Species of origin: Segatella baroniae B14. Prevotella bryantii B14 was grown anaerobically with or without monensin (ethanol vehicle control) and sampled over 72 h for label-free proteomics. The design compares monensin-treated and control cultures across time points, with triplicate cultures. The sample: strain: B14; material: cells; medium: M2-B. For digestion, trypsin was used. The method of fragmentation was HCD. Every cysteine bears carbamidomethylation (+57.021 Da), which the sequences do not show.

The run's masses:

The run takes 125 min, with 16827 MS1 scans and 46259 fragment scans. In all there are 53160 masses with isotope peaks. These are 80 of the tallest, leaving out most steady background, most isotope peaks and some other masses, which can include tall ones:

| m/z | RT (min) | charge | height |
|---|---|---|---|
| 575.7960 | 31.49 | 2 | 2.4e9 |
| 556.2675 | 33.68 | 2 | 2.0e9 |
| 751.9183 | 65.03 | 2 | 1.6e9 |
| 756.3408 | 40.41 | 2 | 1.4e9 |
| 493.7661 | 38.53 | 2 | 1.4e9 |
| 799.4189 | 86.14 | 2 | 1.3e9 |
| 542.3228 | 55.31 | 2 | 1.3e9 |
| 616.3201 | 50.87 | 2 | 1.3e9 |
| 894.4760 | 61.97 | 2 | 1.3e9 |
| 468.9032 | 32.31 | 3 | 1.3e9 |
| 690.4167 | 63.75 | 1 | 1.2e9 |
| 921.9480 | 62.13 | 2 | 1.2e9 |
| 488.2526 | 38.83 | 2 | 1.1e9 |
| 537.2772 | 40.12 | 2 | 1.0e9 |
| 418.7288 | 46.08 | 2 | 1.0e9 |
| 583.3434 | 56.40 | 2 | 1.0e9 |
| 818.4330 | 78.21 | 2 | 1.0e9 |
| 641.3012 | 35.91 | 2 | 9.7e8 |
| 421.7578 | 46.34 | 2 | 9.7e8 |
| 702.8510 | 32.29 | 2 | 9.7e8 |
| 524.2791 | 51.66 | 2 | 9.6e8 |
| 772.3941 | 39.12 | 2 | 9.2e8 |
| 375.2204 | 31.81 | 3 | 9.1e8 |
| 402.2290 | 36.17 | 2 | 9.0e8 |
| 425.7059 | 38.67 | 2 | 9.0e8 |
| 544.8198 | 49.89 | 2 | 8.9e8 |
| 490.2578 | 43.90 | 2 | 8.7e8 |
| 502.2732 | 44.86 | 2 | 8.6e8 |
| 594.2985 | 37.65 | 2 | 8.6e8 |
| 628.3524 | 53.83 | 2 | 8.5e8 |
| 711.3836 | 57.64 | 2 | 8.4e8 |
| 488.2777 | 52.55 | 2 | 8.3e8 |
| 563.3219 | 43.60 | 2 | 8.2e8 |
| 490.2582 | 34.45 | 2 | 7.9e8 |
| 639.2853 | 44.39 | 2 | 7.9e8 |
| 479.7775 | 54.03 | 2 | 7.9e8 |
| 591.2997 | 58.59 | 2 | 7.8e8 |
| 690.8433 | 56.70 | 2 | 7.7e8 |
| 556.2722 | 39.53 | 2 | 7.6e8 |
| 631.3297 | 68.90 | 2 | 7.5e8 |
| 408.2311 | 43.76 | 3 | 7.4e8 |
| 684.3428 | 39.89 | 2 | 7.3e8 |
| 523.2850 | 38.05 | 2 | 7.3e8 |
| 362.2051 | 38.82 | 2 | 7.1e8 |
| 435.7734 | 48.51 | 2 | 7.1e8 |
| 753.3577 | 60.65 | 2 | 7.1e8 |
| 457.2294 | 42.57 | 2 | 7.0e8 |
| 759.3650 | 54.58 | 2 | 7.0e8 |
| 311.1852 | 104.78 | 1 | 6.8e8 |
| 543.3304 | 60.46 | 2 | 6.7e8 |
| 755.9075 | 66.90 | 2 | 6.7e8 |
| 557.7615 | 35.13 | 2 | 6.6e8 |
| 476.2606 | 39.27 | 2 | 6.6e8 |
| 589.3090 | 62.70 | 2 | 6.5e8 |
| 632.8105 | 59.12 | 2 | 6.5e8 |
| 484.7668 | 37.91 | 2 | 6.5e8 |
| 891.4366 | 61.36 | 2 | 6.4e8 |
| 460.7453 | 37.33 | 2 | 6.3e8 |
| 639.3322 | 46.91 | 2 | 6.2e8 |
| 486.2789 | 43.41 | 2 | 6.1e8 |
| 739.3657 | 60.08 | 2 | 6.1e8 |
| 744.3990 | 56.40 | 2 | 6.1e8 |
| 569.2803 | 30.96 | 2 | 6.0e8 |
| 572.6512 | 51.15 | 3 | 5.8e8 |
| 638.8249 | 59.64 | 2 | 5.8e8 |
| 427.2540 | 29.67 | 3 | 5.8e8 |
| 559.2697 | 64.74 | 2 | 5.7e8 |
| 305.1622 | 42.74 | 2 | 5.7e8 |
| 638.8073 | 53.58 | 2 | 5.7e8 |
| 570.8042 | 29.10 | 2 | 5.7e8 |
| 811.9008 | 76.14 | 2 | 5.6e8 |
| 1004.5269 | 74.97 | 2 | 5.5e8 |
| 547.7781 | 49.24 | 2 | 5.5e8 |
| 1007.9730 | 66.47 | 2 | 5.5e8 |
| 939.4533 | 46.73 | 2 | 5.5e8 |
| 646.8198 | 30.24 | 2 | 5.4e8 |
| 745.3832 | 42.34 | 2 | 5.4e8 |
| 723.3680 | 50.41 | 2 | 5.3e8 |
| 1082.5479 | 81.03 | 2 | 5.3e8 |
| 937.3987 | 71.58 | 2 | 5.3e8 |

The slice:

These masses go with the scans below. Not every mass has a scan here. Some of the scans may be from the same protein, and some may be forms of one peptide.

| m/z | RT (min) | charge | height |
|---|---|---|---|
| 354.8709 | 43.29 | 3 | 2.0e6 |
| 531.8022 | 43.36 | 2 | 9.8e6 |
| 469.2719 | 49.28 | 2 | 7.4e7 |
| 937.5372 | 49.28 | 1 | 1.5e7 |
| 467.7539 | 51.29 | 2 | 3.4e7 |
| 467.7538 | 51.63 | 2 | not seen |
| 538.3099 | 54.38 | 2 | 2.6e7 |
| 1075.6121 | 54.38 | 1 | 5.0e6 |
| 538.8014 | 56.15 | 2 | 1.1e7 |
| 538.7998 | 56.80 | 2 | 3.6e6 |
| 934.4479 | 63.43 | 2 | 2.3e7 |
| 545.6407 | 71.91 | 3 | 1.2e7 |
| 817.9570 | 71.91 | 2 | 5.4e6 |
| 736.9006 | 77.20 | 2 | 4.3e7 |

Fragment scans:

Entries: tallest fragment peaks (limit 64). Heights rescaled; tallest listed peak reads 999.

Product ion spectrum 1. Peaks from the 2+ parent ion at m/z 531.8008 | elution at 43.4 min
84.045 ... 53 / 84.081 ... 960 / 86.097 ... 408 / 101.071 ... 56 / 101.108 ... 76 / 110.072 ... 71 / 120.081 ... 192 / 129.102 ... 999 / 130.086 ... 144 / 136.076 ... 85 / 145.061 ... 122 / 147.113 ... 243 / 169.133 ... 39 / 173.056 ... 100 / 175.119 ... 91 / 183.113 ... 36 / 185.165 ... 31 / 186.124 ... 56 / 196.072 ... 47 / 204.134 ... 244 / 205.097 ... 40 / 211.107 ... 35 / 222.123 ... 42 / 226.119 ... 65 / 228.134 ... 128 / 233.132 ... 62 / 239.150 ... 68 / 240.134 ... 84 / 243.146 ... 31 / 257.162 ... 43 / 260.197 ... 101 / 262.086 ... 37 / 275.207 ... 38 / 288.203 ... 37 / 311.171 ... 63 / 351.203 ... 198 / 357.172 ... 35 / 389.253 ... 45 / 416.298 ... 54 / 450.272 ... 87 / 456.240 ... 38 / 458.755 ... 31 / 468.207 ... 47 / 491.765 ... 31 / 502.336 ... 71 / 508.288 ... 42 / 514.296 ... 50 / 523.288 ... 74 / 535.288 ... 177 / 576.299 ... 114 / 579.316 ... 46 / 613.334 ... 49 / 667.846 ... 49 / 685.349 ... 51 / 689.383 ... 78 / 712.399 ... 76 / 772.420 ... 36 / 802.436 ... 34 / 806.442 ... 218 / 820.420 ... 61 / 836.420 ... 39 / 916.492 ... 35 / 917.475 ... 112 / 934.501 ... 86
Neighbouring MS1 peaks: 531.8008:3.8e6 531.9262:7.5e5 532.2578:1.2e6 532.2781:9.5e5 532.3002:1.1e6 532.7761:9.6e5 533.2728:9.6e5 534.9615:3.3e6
Identified fragments: 147.113 (y1 +K); 204.134 (y2 +G); 351.203 (y3 +F); 450.272 (y4 +V); 579.316 (y5 +E); 806.442 (y8 +GGI); 934.501 (y9 +Q); 257.162 (b2 +KQ); 613.334 (b6); 712.399 (b7 +V); 916.492 (b9 +FG); 458.755 (b9^2); 129.102 (y1-18); 130.086 (y1-17); 186.124 (y2-18); 917.475 (y9-17); 239.150 (b2-18); 240.134 (b2-17); 101.108 (a1); 523.288 (p-17^2); 228.134 (internal GGI); 84.045 (immonium E-18); 84.081 (immonium K-17); 86.097 (immonium L/I); 101.071 (immonium Q); 120.081 (immonium F)
Sequence: KQGGIEVFGK
How sure: 99%
Source protein: Outer membrane protein beta-barrel domain-containing protein (PBR_0800, D8E0H5, Segatella baroniae)

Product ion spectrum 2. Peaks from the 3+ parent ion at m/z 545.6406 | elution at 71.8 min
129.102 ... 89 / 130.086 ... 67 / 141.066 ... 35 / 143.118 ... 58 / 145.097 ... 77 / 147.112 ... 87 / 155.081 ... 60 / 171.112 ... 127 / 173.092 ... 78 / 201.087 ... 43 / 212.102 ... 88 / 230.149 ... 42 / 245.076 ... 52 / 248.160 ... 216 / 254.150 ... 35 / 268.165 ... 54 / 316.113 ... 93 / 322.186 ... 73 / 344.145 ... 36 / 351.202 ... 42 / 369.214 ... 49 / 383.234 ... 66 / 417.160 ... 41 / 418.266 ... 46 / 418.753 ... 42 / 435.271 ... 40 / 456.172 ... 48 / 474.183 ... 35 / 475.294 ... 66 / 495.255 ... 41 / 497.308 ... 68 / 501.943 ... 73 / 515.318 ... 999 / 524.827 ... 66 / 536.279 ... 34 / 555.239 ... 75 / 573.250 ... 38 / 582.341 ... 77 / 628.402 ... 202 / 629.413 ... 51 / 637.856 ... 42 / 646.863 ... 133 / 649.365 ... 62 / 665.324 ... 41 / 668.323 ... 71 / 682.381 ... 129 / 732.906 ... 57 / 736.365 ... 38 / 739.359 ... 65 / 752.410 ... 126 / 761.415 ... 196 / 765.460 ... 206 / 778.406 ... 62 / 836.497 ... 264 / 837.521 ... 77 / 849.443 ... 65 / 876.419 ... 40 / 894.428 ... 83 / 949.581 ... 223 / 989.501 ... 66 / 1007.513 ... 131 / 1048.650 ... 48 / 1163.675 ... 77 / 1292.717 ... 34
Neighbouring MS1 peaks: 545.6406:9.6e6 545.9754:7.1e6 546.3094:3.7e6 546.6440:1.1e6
Identified fragments: 147.112 (y1 +K); 248.160 (y2 +T); 418.266 (y4 +GI); 515.318 (y5 +P); 628.402 (y6 +I); 765.460 (y7 +H); 383.234 (y7^2); 836.497 (y8 +A); 418.753 (y8^2); 949.581 (y9 +L); 475.294 (y9^2); 1048.650 (y10 +V); 524.827 (y10^2); 1163.675 (y11 +D); 582.341 (y11^2); 1292.717 (y12 +E); 646.863 (y12^2); 682.381 (y13^2 +A); 732.906 (y14^2 +T); 761.415 (y15^2 +G); 171.112 (b2 +IG); 1007.513 (b10); 129.102 (y1-18); 130.086 (y1-17); 230.149 (y2-18); 497.308 (y5-18); 637.856 (y12-18^2); 752.410 (y15-18^2); 254.150 (b3-18); 668.323 (b7-18); 989.501 (b10-18); 495.255 (b10-18^2); 143.118 (a2); 145.097 (internal TA-28); 155.081 (internal PG); 173.092 (internal TA); 201.087 (internal AE); 245.076 (internal ED); 268.165 (internal IPG); 316.113 (internal AED); 322.186 (internal LAH); 344.145 (internal EDV); 369.214 (internal PGIT); 417.160 (internal TAED); 435.271 (internal LAHI)
Sequence: IGTAEDVLAHIPGITK
How sure: 99%
Source protein: Outer membrane protein beta-barrel domain-containing protein (PBR_0800, D8E0H5, Segatella baroniae)

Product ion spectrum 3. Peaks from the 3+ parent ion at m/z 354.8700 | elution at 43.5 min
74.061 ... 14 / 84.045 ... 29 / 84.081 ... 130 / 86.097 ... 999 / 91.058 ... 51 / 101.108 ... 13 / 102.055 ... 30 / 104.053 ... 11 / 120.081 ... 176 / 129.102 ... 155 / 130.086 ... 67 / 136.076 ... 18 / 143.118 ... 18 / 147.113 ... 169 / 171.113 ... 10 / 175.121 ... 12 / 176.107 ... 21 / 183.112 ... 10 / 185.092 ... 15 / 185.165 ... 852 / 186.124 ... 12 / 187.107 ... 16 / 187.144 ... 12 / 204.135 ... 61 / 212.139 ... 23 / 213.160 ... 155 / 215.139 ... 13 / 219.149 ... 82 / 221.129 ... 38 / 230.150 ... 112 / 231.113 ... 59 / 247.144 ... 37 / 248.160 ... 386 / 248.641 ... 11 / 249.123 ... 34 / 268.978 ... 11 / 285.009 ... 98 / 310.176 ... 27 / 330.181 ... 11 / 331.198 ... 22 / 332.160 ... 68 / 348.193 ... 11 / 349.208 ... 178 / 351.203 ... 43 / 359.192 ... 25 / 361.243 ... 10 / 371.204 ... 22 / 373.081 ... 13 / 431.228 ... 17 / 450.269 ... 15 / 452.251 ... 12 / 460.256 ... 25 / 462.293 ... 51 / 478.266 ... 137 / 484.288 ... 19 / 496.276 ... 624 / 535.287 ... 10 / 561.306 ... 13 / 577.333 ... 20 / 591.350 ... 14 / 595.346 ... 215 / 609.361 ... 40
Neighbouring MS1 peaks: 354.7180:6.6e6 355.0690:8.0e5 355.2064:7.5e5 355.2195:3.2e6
Same neutral mass as scan 1, at another charge and at about the same time. Recurring here: that scan's y1, y2, y3 and y4.
Identified fragments: 147.113 (y1 +K); 74.061 (y1^2); 204.135 (y2 +G); 351.203 (y3 +F); 176.107 (y3^2); 450.269 (y4 +V); 371.204 (b4); 484.288 (b5 +I); 129.102 (y1-18); 130.086 (y1-17); 186.124 (y2-18); 187.107 (y2-17); 561.306 (y5-18); 120.081 (b2-18^2); 348.193 (b7-17^2); 101.108 (a1); 84.045 (immonium E-18); 84.081 (immonium K-17); 86.097 (immonium L/I); 102.055 (immonium E)
Sequence: KQGGIEVFGK
How sure: 99%
Source protein: Outer membrane protein beta-barrel domain-containing protein (PBR_0800, D8E0H5, Segatella baroniae)

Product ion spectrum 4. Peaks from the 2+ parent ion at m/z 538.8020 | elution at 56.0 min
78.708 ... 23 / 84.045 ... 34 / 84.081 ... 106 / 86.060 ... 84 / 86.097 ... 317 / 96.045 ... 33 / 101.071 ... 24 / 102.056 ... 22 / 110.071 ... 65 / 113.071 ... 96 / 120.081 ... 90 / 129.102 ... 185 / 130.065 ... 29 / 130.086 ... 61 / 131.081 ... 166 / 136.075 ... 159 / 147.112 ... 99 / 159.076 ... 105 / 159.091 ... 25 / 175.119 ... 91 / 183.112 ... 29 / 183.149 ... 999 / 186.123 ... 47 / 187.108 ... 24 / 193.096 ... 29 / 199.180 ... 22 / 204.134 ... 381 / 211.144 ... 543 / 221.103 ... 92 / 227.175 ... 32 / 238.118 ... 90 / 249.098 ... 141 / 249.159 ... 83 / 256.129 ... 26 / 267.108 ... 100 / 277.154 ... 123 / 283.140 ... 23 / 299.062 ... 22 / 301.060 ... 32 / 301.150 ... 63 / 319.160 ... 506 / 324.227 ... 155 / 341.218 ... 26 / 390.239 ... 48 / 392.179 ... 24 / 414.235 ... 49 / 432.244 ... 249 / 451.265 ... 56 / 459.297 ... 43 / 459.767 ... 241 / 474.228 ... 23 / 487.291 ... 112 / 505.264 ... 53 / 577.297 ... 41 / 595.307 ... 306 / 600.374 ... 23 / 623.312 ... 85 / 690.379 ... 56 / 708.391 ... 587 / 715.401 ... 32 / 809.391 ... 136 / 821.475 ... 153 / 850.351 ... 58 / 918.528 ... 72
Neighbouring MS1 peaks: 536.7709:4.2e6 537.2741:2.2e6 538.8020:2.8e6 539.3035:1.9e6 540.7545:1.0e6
Identified fragments: 147.112 (y1 +K); 204.134 (y2 +G); 319.160 (y3 +N(+0.98)); 432.244 (y4 +I); 595.307 (y5 +Y); 708.391 (y6 +I); 821.475 (y7 +I); 918.528 (y8 +P); 459.767 (y8^2); 159.076 (b2 +GT); 256.129 (b3 +P); 129.102 (y1-18); 130.086 (y1-17); 186.123 (y2-18); 187.108 (y2-17); 301.150 (y3-18); 414.235 (y4-18); 238.118 (b3-18); 131.081 (a2); 183.149 (internal PI-28); 199.180 (internal II-28); 211.144 (internal PI); 227.175 (internal II); 249.159 (internal IY-28); 277.154 (internal IY); 324.227 (internal PII); 390.239 (internal IIY); 392.179 (internal YIN(+0.98)); 487.291 (internal PIIY); 505.264 (internal IYIN(+0.98)); 600.374 (internal PIIYI); 715.401 (internal PIIYIN(+0.98)); 84.081 (immonium K-17); 86.097 (immonium L/I); 136.075 (immonium Y)
Sequence: GTPIIYIN(+0.98)GK
How sure: 99%
Source protein: Outer membrane protein beta-barrel domain-containing protein (PBR_0800, D8E0H5, Segatella baroniae)

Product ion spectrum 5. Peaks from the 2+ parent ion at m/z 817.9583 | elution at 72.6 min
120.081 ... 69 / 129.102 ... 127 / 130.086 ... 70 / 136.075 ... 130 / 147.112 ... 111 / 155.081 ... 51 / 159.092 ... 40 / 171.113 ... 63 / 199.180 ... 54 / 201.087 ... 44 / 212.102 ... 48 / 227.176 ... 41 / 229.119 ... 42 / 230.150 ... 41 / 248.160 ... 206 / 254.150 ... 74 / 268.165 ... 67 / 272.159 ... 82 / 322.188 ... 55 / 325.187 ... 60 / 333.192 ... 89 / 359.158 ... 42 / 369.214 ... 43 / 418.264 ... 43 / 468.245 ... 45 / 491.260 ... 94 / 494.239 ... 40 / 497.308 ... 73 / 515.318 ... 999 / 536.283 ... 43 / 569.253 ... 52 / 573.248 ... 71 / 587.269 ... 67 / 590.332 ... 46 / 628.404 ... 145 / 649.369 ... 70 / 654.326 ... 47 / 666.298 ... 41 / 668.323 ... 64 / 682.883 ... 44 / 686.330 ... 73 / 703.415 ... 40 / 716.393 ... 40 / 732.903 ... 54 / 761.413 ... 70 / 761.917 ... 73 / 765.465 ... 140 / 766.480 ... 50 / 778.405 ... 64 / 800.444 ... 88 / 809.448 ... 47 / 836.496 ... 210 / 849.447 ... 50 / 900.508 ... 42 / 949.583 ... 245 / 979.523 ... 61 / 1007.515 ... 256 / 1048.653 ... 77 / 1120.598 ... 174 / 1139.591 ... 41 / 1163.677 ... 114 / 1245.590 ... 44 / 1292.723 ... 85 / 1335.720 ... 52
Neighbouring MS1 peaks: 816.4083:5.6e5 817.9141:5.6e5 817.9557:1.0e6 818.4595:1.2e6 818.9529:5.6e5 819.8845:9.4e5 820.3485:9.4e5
The same neutral mass as scan 2, at another charge. The peaks in common include that scan's y7, y8, y9, y10, y11, y12, y14^2 and y15^2.
Identified fragments: 147.112 (y1 +K); 248.160 (y2 +T); 418.264 (y4 +GI); 515.318 (y5 +P); 628.404 (y6 +I); 765.465 (y7 +H); 836.496 (y8 +A); 949.583 (y9 +L); 1048.653 (y10 +V); 1163.677 (y11 +D); 1292.723 (y12 +E); 732.903 (y14^2 +TA); 761.413 (y15^2 +G); 171.113 (b2 +IG); 272.159 (b3 +T); 587.269 (b6 +AED); 686.330 (b7 +V); 1007.515 (b10 +LAH); 1120.598 (b11 +I); 129.102 (y1-18); 130.086 (y1-17); 230.150 (y2-18); 497.308 (y5-18); 254.150 (b3-18); 325.187 (b4-18); 569.253 (b6-18); 668.323 (b7-18); 979.523 (a10); 809.448 (p-17^2); 155.081 (internal PG); 201.087 (internal AE); 268.165 (internal IPG); 322.188 (internal LAH); 359.158 (internal GTAE); 369.214 (internal PGIT); 761.917 (y15^2 13C)
Sequence: IGTAEDVLAHIPGITK
How sure: 99%
Source protein: Outer membrane protein beta-barrel domain-containing protein (PBR_0800, D8E0H5, Segatella baroniae)

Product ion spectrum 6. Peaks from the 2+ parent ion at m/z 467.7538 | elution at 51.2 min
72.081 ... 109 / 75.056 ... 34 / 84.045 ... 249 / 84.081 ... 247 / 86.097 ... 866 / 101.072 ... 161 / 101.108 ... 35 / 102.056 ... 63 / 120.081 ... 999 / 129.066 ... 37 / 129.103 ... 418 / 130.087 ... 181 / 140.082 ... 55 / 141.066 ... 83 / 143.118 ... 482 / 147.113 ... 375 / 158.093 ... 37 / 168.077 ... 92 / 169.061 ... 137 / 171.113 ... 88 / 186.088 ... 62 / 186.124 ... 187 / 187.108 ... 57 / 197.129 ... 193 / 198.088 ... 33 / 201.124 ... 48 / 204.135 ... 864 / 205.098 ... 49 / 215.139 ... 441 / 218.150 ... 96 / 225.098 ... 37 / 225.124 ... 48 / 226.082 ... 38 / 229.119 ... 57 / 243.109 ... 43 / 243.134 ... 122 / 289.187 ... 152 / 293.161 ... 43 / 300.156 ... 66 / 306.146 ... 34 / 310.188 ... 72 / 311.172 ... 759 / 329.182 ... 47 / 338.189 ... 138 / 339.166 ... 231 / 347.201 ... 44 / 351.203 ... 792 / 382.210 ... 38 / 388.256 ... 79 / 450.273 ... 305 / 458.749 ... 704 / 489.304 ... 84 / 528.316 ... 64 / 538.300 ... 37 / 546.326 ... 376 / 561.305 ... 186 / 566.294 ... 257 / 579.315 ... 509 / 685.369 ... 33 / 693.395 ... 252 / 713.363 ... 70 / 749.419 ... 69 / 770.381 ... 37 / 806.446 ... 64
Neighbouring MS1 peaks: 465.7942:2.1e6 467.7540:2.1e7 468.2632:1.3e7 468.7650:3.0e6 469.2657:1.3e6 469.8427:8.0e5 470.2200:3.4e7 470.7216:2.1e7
Against scan 1, this peptide measures about 128.09 Da lighter. Recurring here: scan 1's y1, y2, y3, y4, y5 and y8.
Identified fragments: 147.113 (y1 +K); 204.135 (y2 +G); 351.203 (y3 +F); 450.273 (y4 +V); 579.315 (y5 +E); 749.419 (y7 +GI); 806.446 (y8 +G); 186.088 (b2 +QG); 243.109 (b3 +G); 129.103 (y1-18); 130.087 (y1-17); 186.124 (y2-18); 187.108 (y2-17); 561.305 (y5-18); 168.077 (b2-18); 169.061 (b2-17); 225.098 (b3-18); 226.082 (b3-17); 339.166 (b4-17); 566.294 (b6-18); 713.363 (b7-18); 770.381 (b8-18); 101.072 (a1); 158.093 (a2); 458.749 (p-18^2); 143.118 (internal GI-28); 171.113 (internal GI); 201.124 (internal EV-28); 205.098 (internal FG); 229.119 (internal EV); 300.156 (internal GIE); 72.081 (immonium V); 84.045 (immonium E-18); 84.081 (immonium K-17); 86.097 (immonium L/I); 101.108 (immonium K); 102.056 (immonium E); 120.081 (immonium F)
Sequence: QGGIEVFGK
How sure: 99%
Source protein: Outer membrane protein beta-barrel domain-containing protein (PBR_0800, D8E0H5, Segatella baroniae)
Probably co-isolated: ELFGTVAAK/2 at m/z 468.26, with 218.150 (y2); 243.134 (b2); 289.187 (y3); 388.256 (y4); 489.304 (y5); 546.326 (y6); 693.395 (y7)

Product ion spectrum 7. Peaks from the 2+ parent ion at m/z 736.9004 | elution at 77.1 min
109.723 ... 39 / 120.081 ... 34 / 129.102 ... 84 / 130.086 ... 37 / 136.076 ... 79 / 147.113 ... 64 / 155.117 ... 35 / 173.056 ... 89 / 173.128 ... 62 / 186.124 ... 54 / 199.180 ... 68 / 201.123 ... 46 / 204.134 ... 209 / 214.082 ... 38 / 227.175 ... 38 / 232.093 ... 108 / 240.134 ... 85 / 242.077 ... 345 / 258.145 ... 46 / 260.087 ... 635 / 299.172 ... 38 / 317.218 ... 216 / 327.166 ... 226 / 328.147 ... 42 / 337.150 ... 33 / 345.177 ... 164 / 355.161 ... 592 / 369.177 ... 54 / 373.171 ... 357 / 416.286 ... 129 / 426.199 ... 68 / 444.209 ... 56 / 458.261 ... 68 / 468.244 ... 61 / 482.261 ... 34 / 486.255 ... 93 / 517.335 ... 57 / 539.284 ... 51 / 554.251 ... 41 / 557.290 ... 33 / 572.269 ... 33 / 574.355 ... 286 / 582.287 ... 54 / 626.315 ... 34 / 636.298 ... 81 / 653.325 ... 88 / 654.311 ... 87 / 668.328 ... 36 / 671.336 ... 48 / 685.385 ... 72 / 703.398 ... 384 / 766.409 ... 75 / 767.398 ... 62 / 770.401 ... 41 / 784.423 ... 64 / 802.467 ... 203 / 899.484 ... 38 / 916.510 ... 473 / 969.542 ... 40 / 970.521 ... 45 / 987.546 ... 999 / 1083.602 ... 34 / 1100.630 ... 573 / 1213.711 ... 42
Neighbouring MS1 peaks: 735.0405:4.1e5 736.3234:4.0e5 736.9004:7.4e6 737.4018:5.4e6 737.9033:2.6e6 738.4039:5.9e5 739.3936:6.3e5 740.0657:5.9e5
Identified fragments: 147.113 (y1 +K); 204.134 (y2 +G); 317.218 (y3 +L); 416.286 (y4 +V); 517.335 (y5 +T); 574.355 (y6 +G); 703.398 (y7 +E); 802.467 (y8 +V); 916.510 (y9 +N); 987.546 (y10 +A); 1100.630 (y11 +I); 1213.711 (y12 +I); 173.056 (b2 +DG); 260.087 (b3 +S); 373.171 (b4 +I); 486.255 (b5 +I); 557.290 (b6 +A); 671.336 (b7 +N); 770.401 (b8 +V); 129.102 (y1-18); 130.086 (y1-17); 186.124 (y2-18); 685.385 (y7-18); 899.484 (y9-17); 969.542 (y10-18); 970.521 (y10-17); 1083.602 (y11-17); 242.077 (b3-18); 355.161 (b4-18); 468.244 (b5-18); 539.284 (b6-18); 653.325 (b7-18); 654.311 (b7-17); 232.093 (a3); 345.177 (a4); 458.261 (a5); 173.128 (internal SI-28); 199.180 (internal II-28); 201.123 (internal SI); 227.175 (internal II); 240.134 (internal GSI-18); 258.145 (internal GSI); 299.172 (internal IAN)
Sequence: DGSIIANVEGTVLGK
How sure: 99%
Source protein: Outer membrane protein beta-barrel domain-containing protein (PBR_0800, D8E0H5, Segatella baroniae)

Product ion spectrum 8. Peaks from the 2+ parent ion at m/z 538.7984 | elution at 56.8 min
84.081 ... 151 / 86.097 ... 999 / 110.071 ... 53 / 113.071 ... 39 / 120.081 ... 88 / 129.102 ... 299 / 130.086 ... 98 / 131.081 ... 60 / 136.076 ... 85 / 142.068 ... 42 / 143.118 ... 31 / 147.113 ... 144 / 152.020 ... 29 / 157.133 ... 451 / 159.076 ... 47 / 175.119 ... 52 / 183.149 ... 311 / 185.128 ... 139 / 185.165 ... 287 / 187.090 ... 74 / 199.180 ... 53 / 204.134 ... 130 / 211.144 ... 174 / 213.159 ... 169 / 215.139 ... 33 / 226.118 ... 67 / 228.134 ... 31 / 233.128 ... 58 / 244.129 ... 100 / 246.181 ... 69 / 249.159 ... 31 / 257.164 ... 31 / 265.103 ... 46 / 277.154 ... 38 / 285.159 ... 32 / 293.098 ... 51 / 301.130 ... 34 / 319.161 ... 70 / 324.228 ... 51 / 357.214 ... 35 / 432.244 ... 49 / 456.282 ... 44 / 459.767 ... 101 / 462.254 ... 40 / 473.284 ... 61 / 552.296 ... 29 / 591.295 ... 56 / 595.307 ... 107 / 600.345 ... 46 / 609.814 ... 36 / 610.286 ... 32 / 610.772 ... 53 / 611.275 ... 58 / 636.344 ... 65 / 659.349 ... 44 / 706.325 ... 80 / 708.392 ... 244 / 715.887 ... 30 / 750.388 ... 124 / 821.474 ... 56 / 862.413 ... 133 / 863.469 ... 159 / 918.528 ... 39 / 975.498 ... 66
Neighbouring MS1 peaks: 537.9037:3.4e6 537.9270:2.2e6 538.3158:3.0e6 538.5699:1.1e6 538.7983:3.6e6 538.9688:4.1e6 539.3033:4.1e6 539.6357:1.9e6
Same precursor as scan 4. The peaks in common include scan 4's y2, y3, y4, y5, y6, y7, y8 and y8^2.
Identified fragments: 147.113 (y1 +K); 204.134 (y2 +G); 319.161 (y3 +N(+0.98)); 432.244 (y4 +I); 595.307 (y5 +Y); 708.392 (y6 +I); 821.474 (y7 +I); 918.528 (y8 +P); 459.767 (y8^2); 159.076 (b2 +GT); 129.102 (y1-18); 130.086 (y1-17); 131.081 (a2); 228.134 (a3); 324.228 (internal PII); 84.081 (immonium K-17); 86.097 (immonium L/I); 136.076 (immonium Y)
Sequence: GTPIIYIN(+0.98)GK
How sure: 90%
Source protein: Outer membrane protein beta-barrel domain-containing protein (PBR_0800, D8E0H5, Segatella baroniae)

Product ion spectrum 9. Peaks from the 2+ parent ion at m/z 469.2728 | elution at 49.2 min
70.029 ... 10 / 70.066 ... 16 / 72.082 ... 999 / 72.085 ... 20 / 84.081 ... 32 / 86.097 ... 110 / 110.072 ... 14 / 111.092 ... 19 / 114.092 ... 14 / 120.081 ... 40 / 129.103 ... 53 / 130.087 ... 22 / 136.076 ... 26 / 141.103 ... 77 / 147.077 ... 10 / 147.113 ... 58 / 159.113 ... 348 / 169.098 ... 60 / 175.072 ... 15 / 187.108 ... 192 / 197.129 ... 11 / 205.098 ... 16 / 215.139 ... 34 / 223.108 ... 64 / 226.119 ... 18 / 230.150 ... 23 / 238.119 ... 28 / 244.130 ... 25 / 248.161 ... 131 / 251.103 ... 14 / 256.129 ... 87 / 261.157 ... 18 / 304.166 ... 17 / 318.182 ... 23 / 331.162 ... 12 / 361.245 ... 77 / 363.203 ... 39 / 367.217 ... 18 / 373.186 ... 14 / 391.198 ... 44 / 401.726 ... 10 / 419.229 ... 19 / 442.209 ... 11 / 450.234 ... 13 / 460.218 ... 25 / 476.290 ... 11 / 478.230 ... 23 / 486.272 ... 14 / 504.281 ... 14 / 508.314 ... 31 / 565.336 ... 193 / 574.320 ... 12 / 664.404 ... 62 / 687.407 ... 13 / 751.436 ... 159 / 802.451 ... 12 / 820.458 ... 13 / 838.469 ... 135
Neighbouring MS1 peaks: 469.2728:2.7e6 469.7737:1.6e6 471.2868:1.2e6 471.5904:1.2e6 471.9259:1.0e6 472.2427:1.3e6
Identified fragments: 147.113 (y1 +K); 248.161 (y2 +T); 361.245 (y3 +I); 508.314 (y4 +F); 565.336 (y5 +G); 664.404 (y6 +V); 751.436 (y7 +S); 838.469 (y8 +S); 187.108 (b2 +VS); 129.103 (y1-18); 130.087 (y1-17); 230.150 (y2-18); 367.217 (y7-18^2); 820.458 (y8-18); 169.098 (b2-18); 256.129 (b3-18); 159.113 (a2); 147.077 (internal SS-28); 175.072 (internal SS); 197.129 (internal IT-18); 205.098 (internal GF); 215.139 (internal IT); 226.119 (internal SVG-18); 244.130 (internal SVG); 304.166 (internal VGF); 318.182 (internal GFI); 331.162 (internal SSVG); 391.198 (internal SVGF); 419.229 (internal GFIT); 72.082 (immonium V); 84.081 (immonium K-17); 86.097 (immonium L/I); 120.081 (immonium F)
Sequence: VSSVGFITK
How sure: 99%
Source protein: Outer membrane protein beta-barrel domain-containing protein (PBR_0800, D8E0H5, Segatella baroniae)

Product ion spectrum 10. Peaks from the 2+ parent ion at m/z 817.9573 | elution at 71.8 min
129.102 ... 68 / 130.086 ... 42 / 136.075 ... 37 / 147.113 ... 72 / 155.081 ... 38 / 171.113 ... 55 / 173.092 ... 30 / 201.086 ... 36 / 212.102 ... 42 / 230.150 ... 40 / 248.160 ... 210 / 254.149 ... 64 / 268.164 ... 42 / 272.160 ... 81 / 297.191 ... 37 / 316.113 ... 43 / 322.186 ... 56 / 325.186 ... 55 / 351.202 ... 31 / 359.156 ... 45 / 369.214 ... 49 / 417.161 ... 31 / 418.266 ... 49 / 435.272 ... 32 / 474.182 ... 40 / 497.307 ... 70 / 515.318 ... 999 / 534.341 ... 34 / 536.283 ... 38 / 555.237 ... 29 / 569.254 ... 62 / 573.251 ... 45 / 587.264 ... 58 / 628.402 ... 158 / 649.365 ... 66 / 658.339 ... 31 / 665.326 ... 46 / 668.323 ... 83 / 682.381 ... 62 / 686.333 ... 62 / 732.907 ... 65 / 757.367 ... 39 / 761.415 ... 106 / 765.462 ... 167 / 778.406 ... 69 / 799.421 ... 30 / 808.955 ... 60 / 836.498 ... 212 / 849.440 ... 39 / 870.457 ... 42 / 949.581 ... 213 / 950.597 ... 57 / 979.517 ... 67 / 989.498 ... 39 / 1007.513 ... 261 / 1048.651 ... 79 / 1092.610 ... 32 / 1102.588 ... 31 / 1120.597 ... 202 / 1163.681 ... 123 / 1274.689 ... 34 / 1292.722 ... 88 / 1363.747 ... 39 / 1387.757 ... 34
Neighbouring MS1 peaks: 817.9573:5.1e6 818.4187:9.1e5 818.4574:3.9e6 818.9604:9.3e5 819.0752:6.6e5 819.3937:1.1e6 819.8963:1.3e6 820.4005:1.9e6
Same neutral mass as scan 2, in a different charge state and at about the same time. The peaks in common include scan 2's y8, y9, y10, y11, y12, y13^2, y14^2 and y15^2.
Identified fragments: 147.113 (y1 +K); 248.160 (y2 +T); 418.266 (y4 +GI); 515.318 (y5 +P); 628.402 (y6 +I); 765.462 (y7 +H); 836.498 (y8 +A); 949.581 (y9 +L); 1048.651 (y10 +V); 1163.681 (y11 +D); 1292.722 (y12 +E); 1363.747 (y13 +A); 682.381 (y13^2); 732.907 (y14^2 +T); 761.415 (y15^2 +G); 171.113 (b2 +IG); 272.160 (b3 +T); 587.264 (b6 +AED); 686.333 (b7 +V); 799.421 (b8 +L); 870.457 (b9 +A); 1007.513 (b10 +H); 1120.597 (b11 +I); 1387.757 (b14 +PGI); 129.102 (y1-18); 130.086 (y1-17); 230.150 (y2-18); 497.307 (y5-18); 254.149 (b3-18); 325.186 (b4-18); 569.254 (b6-18); 668.323 (b7-18); 989.498 (b10-18); 1102.588 (b11-18); 658.339 (a7); 979.517 (a10); 1092.610 (a11); 808.955 (p-18^2); 155.081 (internal PG); 173.092 (internal TA); 201.086 (internal AE); 268.164 (internal IPG); 316.113 (internal AED); 322.186 (internal LAH); 359.156 (internal GTAE); 369.214 (internal PGIT); 417.161 (internal TAED); 435.272 (internal LAHI)
Sequence: IGTAEDVLAHIPGITK
How sure: 99%
Source protein: Outer membrane protein beta-barrel domain-containing protein (PBR_0800, D8E0H5, Segatella baroniae)

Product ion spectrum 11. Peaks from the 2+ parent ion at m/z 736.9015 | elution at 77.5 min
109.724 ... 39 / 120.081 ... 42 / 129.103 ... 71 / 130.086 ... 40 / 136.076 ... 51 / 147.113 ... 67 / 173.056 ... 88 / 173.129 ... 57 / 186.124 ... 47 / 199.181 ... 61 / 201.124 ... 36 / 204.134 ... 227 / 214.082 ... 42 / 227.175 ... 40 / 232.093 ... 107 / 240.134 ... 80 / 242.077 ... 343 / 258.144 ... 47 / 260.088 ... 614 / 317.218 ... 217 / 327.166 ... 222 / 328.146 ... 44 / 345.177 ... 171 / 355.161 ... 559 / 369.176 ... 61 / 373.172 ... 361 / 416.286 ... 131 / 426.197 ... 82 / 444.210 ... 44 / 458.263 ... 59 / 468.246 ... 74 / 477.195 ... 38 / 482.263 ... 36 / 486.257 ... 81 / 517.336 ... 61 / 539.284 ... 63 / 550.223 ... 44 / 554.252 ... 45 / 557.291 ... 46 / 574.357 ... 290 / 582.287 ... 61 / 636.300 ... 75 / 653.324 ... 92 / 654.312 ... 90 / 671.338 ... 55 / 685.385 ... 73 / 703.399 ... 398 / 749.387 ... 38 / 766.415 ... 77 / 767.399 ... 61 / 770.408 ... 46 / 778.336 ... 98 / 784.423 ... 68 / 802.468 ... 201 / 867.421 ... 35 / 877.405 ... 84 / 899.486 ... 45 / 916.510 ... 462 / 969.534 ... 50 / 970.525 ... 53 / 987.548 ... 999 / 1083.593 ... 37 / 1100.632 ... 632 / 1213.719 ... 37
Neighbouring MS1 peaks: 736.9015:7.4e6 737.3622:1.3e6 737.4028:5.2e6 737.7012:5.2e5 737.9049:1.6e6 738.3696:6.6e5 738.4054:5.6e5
Same precursor as scan 7 and at about the same time. Recurring here: scan 7's y5, y6, y7, y8, y9, y10, y11 and y12.
Identified fragments: 147.113 (y1 +K); 204.134 (y2 +G); 317.218 (y3 +L); 416.286 (y4 +V); 517.336 (y5 +T); 574.357 (y6 +G); 703.399 (y7 +E); 802.468 (y8 +V); 916.510 (y9 +N); 987.548 (y10 +A); 1100.632 (y11 +I); 1213.719 (y12 +I); 173.056 (b2 +DG); 260.088 (b3 +S); 373.172 (b4 +I); 486.257 (b5 +I); 557.291 (b6 +A); 671.338 (b7 +N); 770.408 (b8 +V); 129.103 (y1-18); 130.086 (y1-17); 186.124 (y2-18); 685.385 (y7-18); 899.486 (y9-17); 969.534 (y10-18); 970.525 (y10-17); 242.077 (b3-18); 355.161 (b4-18); 468.246 (b5-18); 539.284 (b6-18); 653.324 (b7-18); 654.312 (b7-17); 232.093 (a3); 345.177 (a4); 458.263 (a5); 173.129 (internal SI-28); 199.181 (internal II-28); 201.124 (internal SI); 227.175 (internal II); 240.134 (internal GSI-18); 258.144 (internal GSI)
Sequence: DGSIIANVEGTVLGK
How sure: 99%
Source protein: Outer membrane protein beta-barrel domain-containing protein (PBR_0800, D8E0H5, Segatella baroniae)

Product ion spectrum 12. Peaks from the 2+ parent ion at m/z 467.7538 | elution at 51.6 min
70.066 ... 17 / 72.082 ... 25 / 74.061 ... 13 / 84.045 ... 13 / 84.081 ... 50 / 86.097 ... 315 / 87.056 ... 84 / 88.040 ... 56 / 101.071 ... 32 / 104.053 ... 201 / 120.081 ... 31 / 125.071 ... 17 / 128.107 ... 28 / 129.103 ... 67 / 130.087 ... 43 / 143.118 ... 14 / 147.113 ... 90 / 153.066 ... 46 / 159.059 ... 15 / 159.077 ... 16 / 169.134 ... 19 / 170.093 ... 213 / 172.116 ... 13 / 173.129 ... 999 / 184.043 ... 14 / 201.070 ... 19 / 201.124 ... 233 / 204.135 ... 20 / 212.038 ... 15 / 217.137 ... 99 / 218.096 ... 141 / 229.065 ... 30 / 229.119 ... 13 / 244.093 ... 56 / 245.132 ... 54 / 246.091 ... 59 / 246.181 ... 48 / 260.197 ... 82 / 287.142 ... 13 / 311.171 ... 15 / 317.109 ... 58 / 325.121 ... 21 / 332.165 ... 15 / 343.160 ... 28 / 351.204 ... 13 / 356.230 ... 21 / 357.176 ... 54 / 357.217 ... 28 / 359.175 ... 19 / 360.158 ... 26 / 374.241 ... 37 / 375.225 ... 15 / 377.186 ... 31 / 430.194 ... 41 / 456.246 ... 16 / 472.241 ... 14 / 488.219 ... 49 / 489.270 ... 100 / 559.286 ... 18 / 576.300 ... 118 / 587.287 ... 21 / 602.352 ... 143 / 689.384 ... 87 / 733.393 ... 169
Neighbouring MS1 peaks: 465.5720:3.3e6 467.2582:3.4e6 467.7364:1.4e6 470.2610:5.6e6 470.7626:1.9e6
Same precursor as scan 6 and at about the same time. The peaks in common include scan 6's y1, y2 and y3.
Identified fragments: 147.113 (y1 +K); 204.135 (y2 +G); 351.204 (y3 +F); 129.103 (y1-18); 130.087 (y1-17); 101.071 (a1); 72.082 (immonium V); 84.045 (immonium E-18); 84.081 (immonium K-17); 86.097 (immonium L/I); 120.081 (immonium F)
Sequence: QGGIEVFGK
How sure: 55%
Other possibilities: ISMPMQVK with an M+1 precursor, 5%
The fragments do not clearly separate these candidates.
Source protein: Outer membrane protein beta-barrel domain-containing protein (PBR_0800, D8E0H5, Segatella baroniae), if the peptide is right
Probably co-isolated: SLMLDQVK/2 at m/z 467.26, with 201.124 (b2); 246.181 (y2); 332.165 (b3); 374.241 (y3); 489.270 (y4); 602.352 (y5); 733.393 (y6)

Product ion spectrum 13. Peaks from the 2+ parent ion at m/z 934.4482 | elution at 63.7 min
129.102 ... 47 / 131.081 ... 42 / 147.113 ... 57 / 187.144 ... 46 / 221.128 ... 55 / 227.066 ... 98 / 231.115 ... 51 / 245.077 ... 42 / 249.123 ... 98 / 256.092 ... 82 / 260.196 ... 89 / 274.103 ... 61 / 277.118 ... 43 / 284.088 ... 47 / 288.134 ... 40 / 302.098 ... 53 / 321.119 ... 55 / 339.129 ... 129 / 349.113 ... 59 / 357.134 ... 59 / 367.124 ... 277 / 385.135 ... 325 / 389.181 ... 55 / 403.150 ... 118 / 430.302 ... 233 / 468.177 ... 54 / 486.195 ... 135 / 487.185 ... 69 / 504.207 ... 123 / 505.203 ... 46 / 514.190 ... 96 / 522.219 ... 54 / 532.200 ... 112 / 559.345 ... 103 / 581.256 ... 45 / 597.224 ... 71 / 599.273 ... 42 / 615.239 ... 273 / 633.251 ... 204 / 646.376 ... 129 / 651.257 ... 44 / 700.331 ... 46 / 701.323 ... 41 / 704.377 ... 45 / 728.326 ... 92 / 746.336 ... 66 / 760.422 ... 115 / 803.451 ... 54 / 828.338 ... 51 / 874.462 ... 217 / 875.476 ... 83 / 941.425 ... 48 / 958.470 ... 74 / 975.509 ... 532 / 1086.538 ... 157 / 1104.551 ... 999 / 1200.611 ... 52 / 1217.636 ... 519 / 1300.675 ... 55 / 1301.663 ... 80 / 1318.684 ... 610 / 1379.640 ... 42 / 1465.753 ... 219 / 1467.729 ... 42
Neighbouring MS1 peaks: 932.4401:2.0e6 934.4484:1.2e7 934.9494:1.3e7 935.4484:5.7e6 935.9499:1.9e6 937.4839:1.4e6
Identified fragments: 147.113 (y1 +K); 260.196 (y2 +L); 430.302 (y4 +GL); 559.345 (y5 +E); 646.376 (y6 +S); 760.422 (y7 +N); 874.462 (y8 +N); 975.509 (y9 +T); 1104.551 (y10 +E); 1217.636 (y11 +I); 1318.684 (y12 +T); 1465.753 (y13 +F); 245.077 (b2 +ED); 302.098 (b3 +G); 403.150 (b4 +T); 651.257 (b6 +FT); 129.102 (y1-18); 1086.538 (y10-18); 1200.611 (y11-17); 1300.675 (y12-18); 1301.663 (y12-17); 227.066 (b2-18); 284.088 (b3-18); 385.135 (b4-18); 532.200 (b5-18); 633.251 (b6-18); 746.336 (b7-18); 274.103 (a3); 221.128 (internal TF-28); 231.115 (internal TF-18); 249.123 (internal TF)
Sequence: EDGTFTIETNNSEGLLK
How sure: 99%
Source protein: Outer membrane protein beta-barrel domain-containing protein (PBR_0800, D8E0H5, Segatella baroniae)

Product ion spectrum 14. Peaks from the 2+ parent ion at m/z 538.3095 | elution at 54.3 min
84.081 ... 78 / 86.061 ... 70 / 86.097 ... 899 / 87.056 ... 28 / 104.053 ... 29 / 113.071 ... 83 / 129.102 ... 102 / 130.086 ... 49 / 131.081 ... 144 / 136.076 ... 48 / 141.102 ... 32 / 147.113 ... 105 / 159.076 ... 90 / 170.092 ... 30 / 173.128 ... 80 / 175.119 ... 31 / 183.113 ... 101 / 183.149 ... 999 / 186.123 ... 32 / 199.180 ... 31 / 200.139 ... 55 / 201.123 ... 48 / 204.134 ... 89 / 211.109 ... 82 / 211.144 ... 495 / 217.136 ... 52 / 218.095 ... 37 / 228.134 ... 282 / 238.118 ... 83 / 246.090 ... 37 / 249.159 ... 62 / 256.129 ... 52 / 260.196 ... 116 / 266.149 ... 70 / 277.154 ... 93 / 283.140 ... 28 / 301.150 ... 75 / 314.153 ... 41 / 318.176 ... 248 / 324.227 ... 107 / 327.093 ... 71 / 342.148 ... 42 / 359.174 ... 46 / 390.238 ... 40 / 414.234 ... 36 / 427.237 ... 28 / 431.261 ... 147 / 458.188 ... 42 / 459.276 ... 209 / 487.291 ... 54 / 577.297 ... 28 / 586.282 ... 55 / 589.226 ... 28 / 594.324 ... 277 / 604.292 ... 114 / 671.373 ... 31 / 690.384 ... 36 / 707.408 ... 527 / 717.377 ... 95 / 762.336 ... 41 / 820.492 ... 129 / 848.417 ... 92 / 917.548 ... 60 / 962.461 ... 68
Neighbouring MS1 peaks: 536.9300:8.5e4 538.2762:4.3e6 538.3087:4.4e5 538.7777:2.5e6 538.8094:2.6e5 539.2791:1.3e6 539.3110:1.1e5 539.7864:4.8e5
Compared with scan 8, the neutral mass is about 0.98 Da lighter. Recurring here: scan 8's b2, y1 and y2. Moved by the same mass: scan 8's y3 to 318.176, y4 to 431.261, y5 to 594.324, y6 to 707.408, y7 to 820.492.
Identified fragments: 147.113 (y1 +K); 204.134 (y2 +G); 318.176 (y3 +N); 431.261 (y4 +I); 594.324 (y5 +Y); 707.408 (y6 +I); 820.492 (y7 +I); 917.548 (y8 +P); 459.276 (y8^2); 159.076 (b2 +GT); 256.129 (b3 +P); 129.102 (y1-18); 130.086 (y1-17); 186.123 (y2-18); 301.150 (y3-17); 414.234 (y4-17); 577.297 (y5-17); 690.384 (y6-17); 238.118 (b3-18); 131.081 (a2); 228.134 (a3); 183.149 (internal PI-28); 211.144 (internal PI); 249.159 (internal IY-28); 277.154 (internal IY); 324.227 (internal PII); 390.238 (internal IIY); 487.291 (internal PIIY); 84.081 (immonium K-17); 86.097 (immonium L/I); 87.056 (immonium N); 136.076 (immonium Y)
Sequence: GTPIIYINGK
How sure: 99%
Source protein: Outer membrane protein beta-barrel domain-containing protein (PBR_0800, D8E0H5, Segatella baroniae)

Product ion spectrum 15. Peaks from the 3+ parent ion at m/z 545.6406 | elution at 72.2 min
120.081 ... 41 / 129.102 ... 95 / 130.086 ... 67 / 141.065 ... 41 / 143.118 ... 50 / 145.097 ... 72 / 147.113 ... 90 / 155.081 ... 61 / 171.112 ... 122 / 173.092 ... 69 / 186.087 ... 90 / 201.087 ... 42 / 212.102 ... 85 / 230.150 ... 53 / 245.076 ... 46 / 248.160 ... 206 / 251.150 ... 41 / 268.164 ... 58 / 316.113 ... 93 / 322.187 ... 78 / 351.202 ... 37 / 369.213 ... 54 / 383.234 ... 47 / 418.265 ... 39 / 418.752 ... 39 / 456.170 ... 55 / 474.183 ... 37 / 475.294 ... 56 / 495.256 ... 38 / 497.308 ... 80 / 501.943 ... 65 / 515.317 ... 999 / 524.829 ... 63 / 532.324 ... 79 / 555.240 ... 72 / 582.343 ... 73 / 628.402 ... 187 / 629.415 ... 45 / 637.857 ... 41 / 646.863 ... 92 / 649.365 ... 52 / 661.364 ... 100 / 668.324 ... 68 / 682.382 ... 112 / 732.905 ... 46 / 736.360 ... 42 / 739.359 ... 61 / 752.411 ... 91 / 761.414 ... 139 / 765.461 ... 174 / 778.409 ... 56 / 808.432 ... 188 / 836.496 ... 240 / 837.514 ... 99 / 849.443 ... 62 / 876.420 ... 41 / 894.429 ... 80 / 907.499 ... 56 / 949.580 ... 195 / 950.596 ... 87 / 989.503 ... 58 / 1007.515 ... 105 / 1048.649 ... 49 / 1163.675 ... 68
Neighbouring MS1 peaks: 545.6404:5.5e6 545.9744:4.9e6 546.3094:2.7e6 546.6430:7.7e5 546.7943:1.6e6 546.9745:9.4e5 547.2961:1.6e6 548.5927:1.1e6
The same precursor as scan 2 and at about the same time. Recurring here: scan 2's y10, y10^2, y11, y11^2, y12^2, y13^2, y14^2 and y15^2.
Identified fragments: 147.113 (y1 +K); 248.160 (y2 +T); 418.265 (y4 +GI); 515.317 (y5 +P); 628.402 (y6 +I); 765.461 (y7 +H); 383.234 (y7^2); 836.496 (y8 +A); 418.752 (y8^2); 949.580 (y9 +L); 475.294 (y9^2); 1048.649 (y10 +V); 524.829 (y10^2); 1163.675 (y11 +D); 582.343 (y11^2); 646.863 (y12^2 +E); 682.382 (y13^2 +A); 732.905 (y14^2 +T); 761.414 (y15^2 +G); 171.112 (b2 +IG); 1007.515 (b10); 129.102 (y1-18); 130.086 (y1-17); 230.150 (y2-18); 497.308 (y5-18); 637.857 (y12-18^2); 752.411 (y15-18^2); 668.324 (b7-18); 989.503 (b10-18); 495.256 (b10-18^2); 143.118 (a2); 145.097 (internal TA-28); 155.081 (internal PG); 173.092 (internal TA); 201.087 (internal AE); 245.076 (internal ED); 251.150 (internal HI); 268.164 (internal IPG); 316.113 (internal AED); 322.187 (internal LAH); 369.213 (internal PGIT)
Sequence: IGTAEDVLAHIPGITK
How sure: 99%
Source protein: Outer membrane protein beta-barrel domain-containing protein (PBR_0800, D8E0H5, Segatella baroniae)

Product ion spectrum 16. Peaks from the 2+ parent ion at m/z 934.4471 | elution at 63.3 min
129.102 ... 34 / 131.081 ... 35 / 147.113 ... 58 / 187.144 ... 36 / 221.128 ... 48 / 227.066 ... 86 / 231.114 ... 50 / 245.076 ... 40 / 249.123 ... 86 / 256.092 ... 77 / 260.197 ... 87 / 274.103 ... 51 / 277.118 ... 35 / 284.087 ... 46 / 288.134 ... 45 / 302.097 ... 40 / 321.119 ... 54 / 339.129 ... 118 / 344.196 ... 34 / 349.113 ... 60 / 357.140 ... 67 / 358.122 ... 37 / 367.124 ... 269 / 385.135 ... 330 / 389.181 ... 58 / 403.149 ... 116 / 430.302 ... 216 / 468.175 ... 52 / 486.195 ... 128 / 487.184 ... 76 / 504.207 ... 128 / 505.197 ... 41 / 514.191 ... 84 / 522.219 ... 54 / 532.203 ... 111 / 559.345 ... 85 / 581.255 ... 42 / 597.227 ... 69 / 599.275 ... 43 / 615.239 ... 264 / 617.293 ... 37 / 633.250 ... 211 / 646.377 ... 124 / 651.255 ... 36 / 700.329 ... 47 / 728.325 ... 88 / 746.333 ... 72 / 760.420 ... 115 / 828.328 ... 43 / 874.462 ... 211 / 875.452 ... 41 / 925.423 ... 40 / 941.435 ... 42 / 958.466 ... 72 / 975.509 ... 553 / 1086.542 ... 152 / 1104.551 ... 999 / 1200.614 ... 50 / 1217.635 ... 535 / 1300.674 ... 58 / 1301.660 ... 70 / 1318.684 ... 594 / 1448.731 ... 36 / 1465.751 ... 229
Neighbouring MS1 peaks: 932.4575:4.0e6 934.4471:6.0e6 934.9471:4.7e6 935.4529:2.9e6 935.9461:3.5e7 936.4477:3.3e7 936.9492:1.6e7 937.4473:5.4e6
The same precursor as scan 13 and at about the same time. Recurring here: scan 13's y6, y7, y8, y9, y10, y11, y12 and y13.
Identified fragments: 147.113 (y1 +K); 260.197 (y2 +L); 430.302 (y4 +GL); 559.345 (y5 +E); 646.377 (y6 +S); 760.420 (y7 +N); 874.462 (y8 +N); 975.509 (y9 +T); 1104.551 (y10 +E); 1217.635 (y11 +I); 1318.684 (y12 +T); 1465.751 (y13 +F); 245.076 (b2 +ED); 302.097 (b3 +G); 403.149 (b4 +T); 651.255 (b6 +FT); 129.102 (y1-18); 1086.542 (y10-18); 1200.614 (y11-17); 1300.674 (y12-18); 1301.660 (y12-17); 1448.731 (y13-17); 227.066 (b2-18); 284.087 (b3-18); 385.135 (b4-18); 532.203 (b5-18); 633.250 (b6-18); 746.333 (b7-18); 274.103 (a3); 221.128 (internal TF-28); 231.114 (internal TF-18); 249.123 (internal TF)
Sequence: EDGTFTIETNNSEGLLK
How sure: 99%
Source protein: Outer membrane protein beta-barrel domain-containing protein (PBR_0800, D8E0H5, Segatella baroniae)

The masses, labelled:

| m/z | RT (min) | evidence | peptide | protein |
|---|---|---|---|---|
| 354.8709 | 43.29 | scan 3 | KQGGIEVFGK | Outer membrane protein beta-barrel domain-containing protein (D8E0H5) |
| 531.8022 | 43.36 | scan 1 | KQGGIEVFGK | Outer membrane protein beta-barrel domain-containing protein (D8E0H5) |
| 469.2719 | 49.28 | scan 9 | VSSVGFITK | Outer membrane protein beta-barrel domain-containing protein (D8E0H5) |
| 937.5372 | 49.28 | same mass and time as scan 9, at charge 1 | VSSVGFITK | Outer membrane protein beta-barrel domain-containing protein (D8E0H5) |
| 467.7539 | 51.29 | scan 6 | QGGIEVFGK | Outer membrane protein beta-barrel domain-containing protein (D8E0H5) |
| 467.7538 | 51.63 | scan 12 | QGGIEVFGK (uncertain) | Outer membrane protein beta-barrel domain-containing protein (D8E0H5), if the peptide is right |
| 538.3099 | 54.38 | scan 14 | GTPIIYINGK | Outer membrane protein beta-barrel domain-containing protein (D8E0H5) |
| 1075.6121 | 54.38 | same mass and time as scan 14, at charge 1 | GTPIIYINGK | Outer membrane protein beta-barrel domain-containing protein (D8E0H5) |
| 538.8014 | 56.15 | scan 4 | GTPIIYIN(+0.98)GK | Outer membrane protein beta-barrel domain-containing protein (D8E0H5) |
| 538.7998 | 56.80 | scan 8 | GTPIIYIN(+0.98)GK | Outer membrane protein beta-barrel domain-containing protein (D8E0H5) |
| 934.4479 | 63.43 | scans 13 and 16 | EDGTFTIETNNSEGLLK | Outer membrane protein beta-barrel domain-containing protein (D8E0H5) |
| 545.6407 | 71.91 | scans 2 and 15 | IGTAEDVLAHIPGITK | Outer membrane protein beta-barrel domain-containing protein (D8E0H5) |
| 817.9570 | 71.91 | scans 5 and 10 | IGTAEDVLAHIPGITK | Outer membrane protein beta-barrel domain-containing protein (D8E0H5) |
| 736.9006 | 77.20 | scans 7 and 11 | DGSIIANVEGTVLGK | Outer membrane protein beta-barrel domain-containing protein (D8E0H5) |

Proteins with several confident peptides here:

- Scans 1, 2, 3, 4, 5, 6, 7, 8, 9, 10, 11, 13, 14, 15 and 16: 7 peptides of Outer membrane protein beta-barrel domain-containing protein (PBR_0800, D8E0H5, Segatella baroniae). These scans cover residues 56-81 and 118-168 of its 767 residues. Scan 12 may belong here too.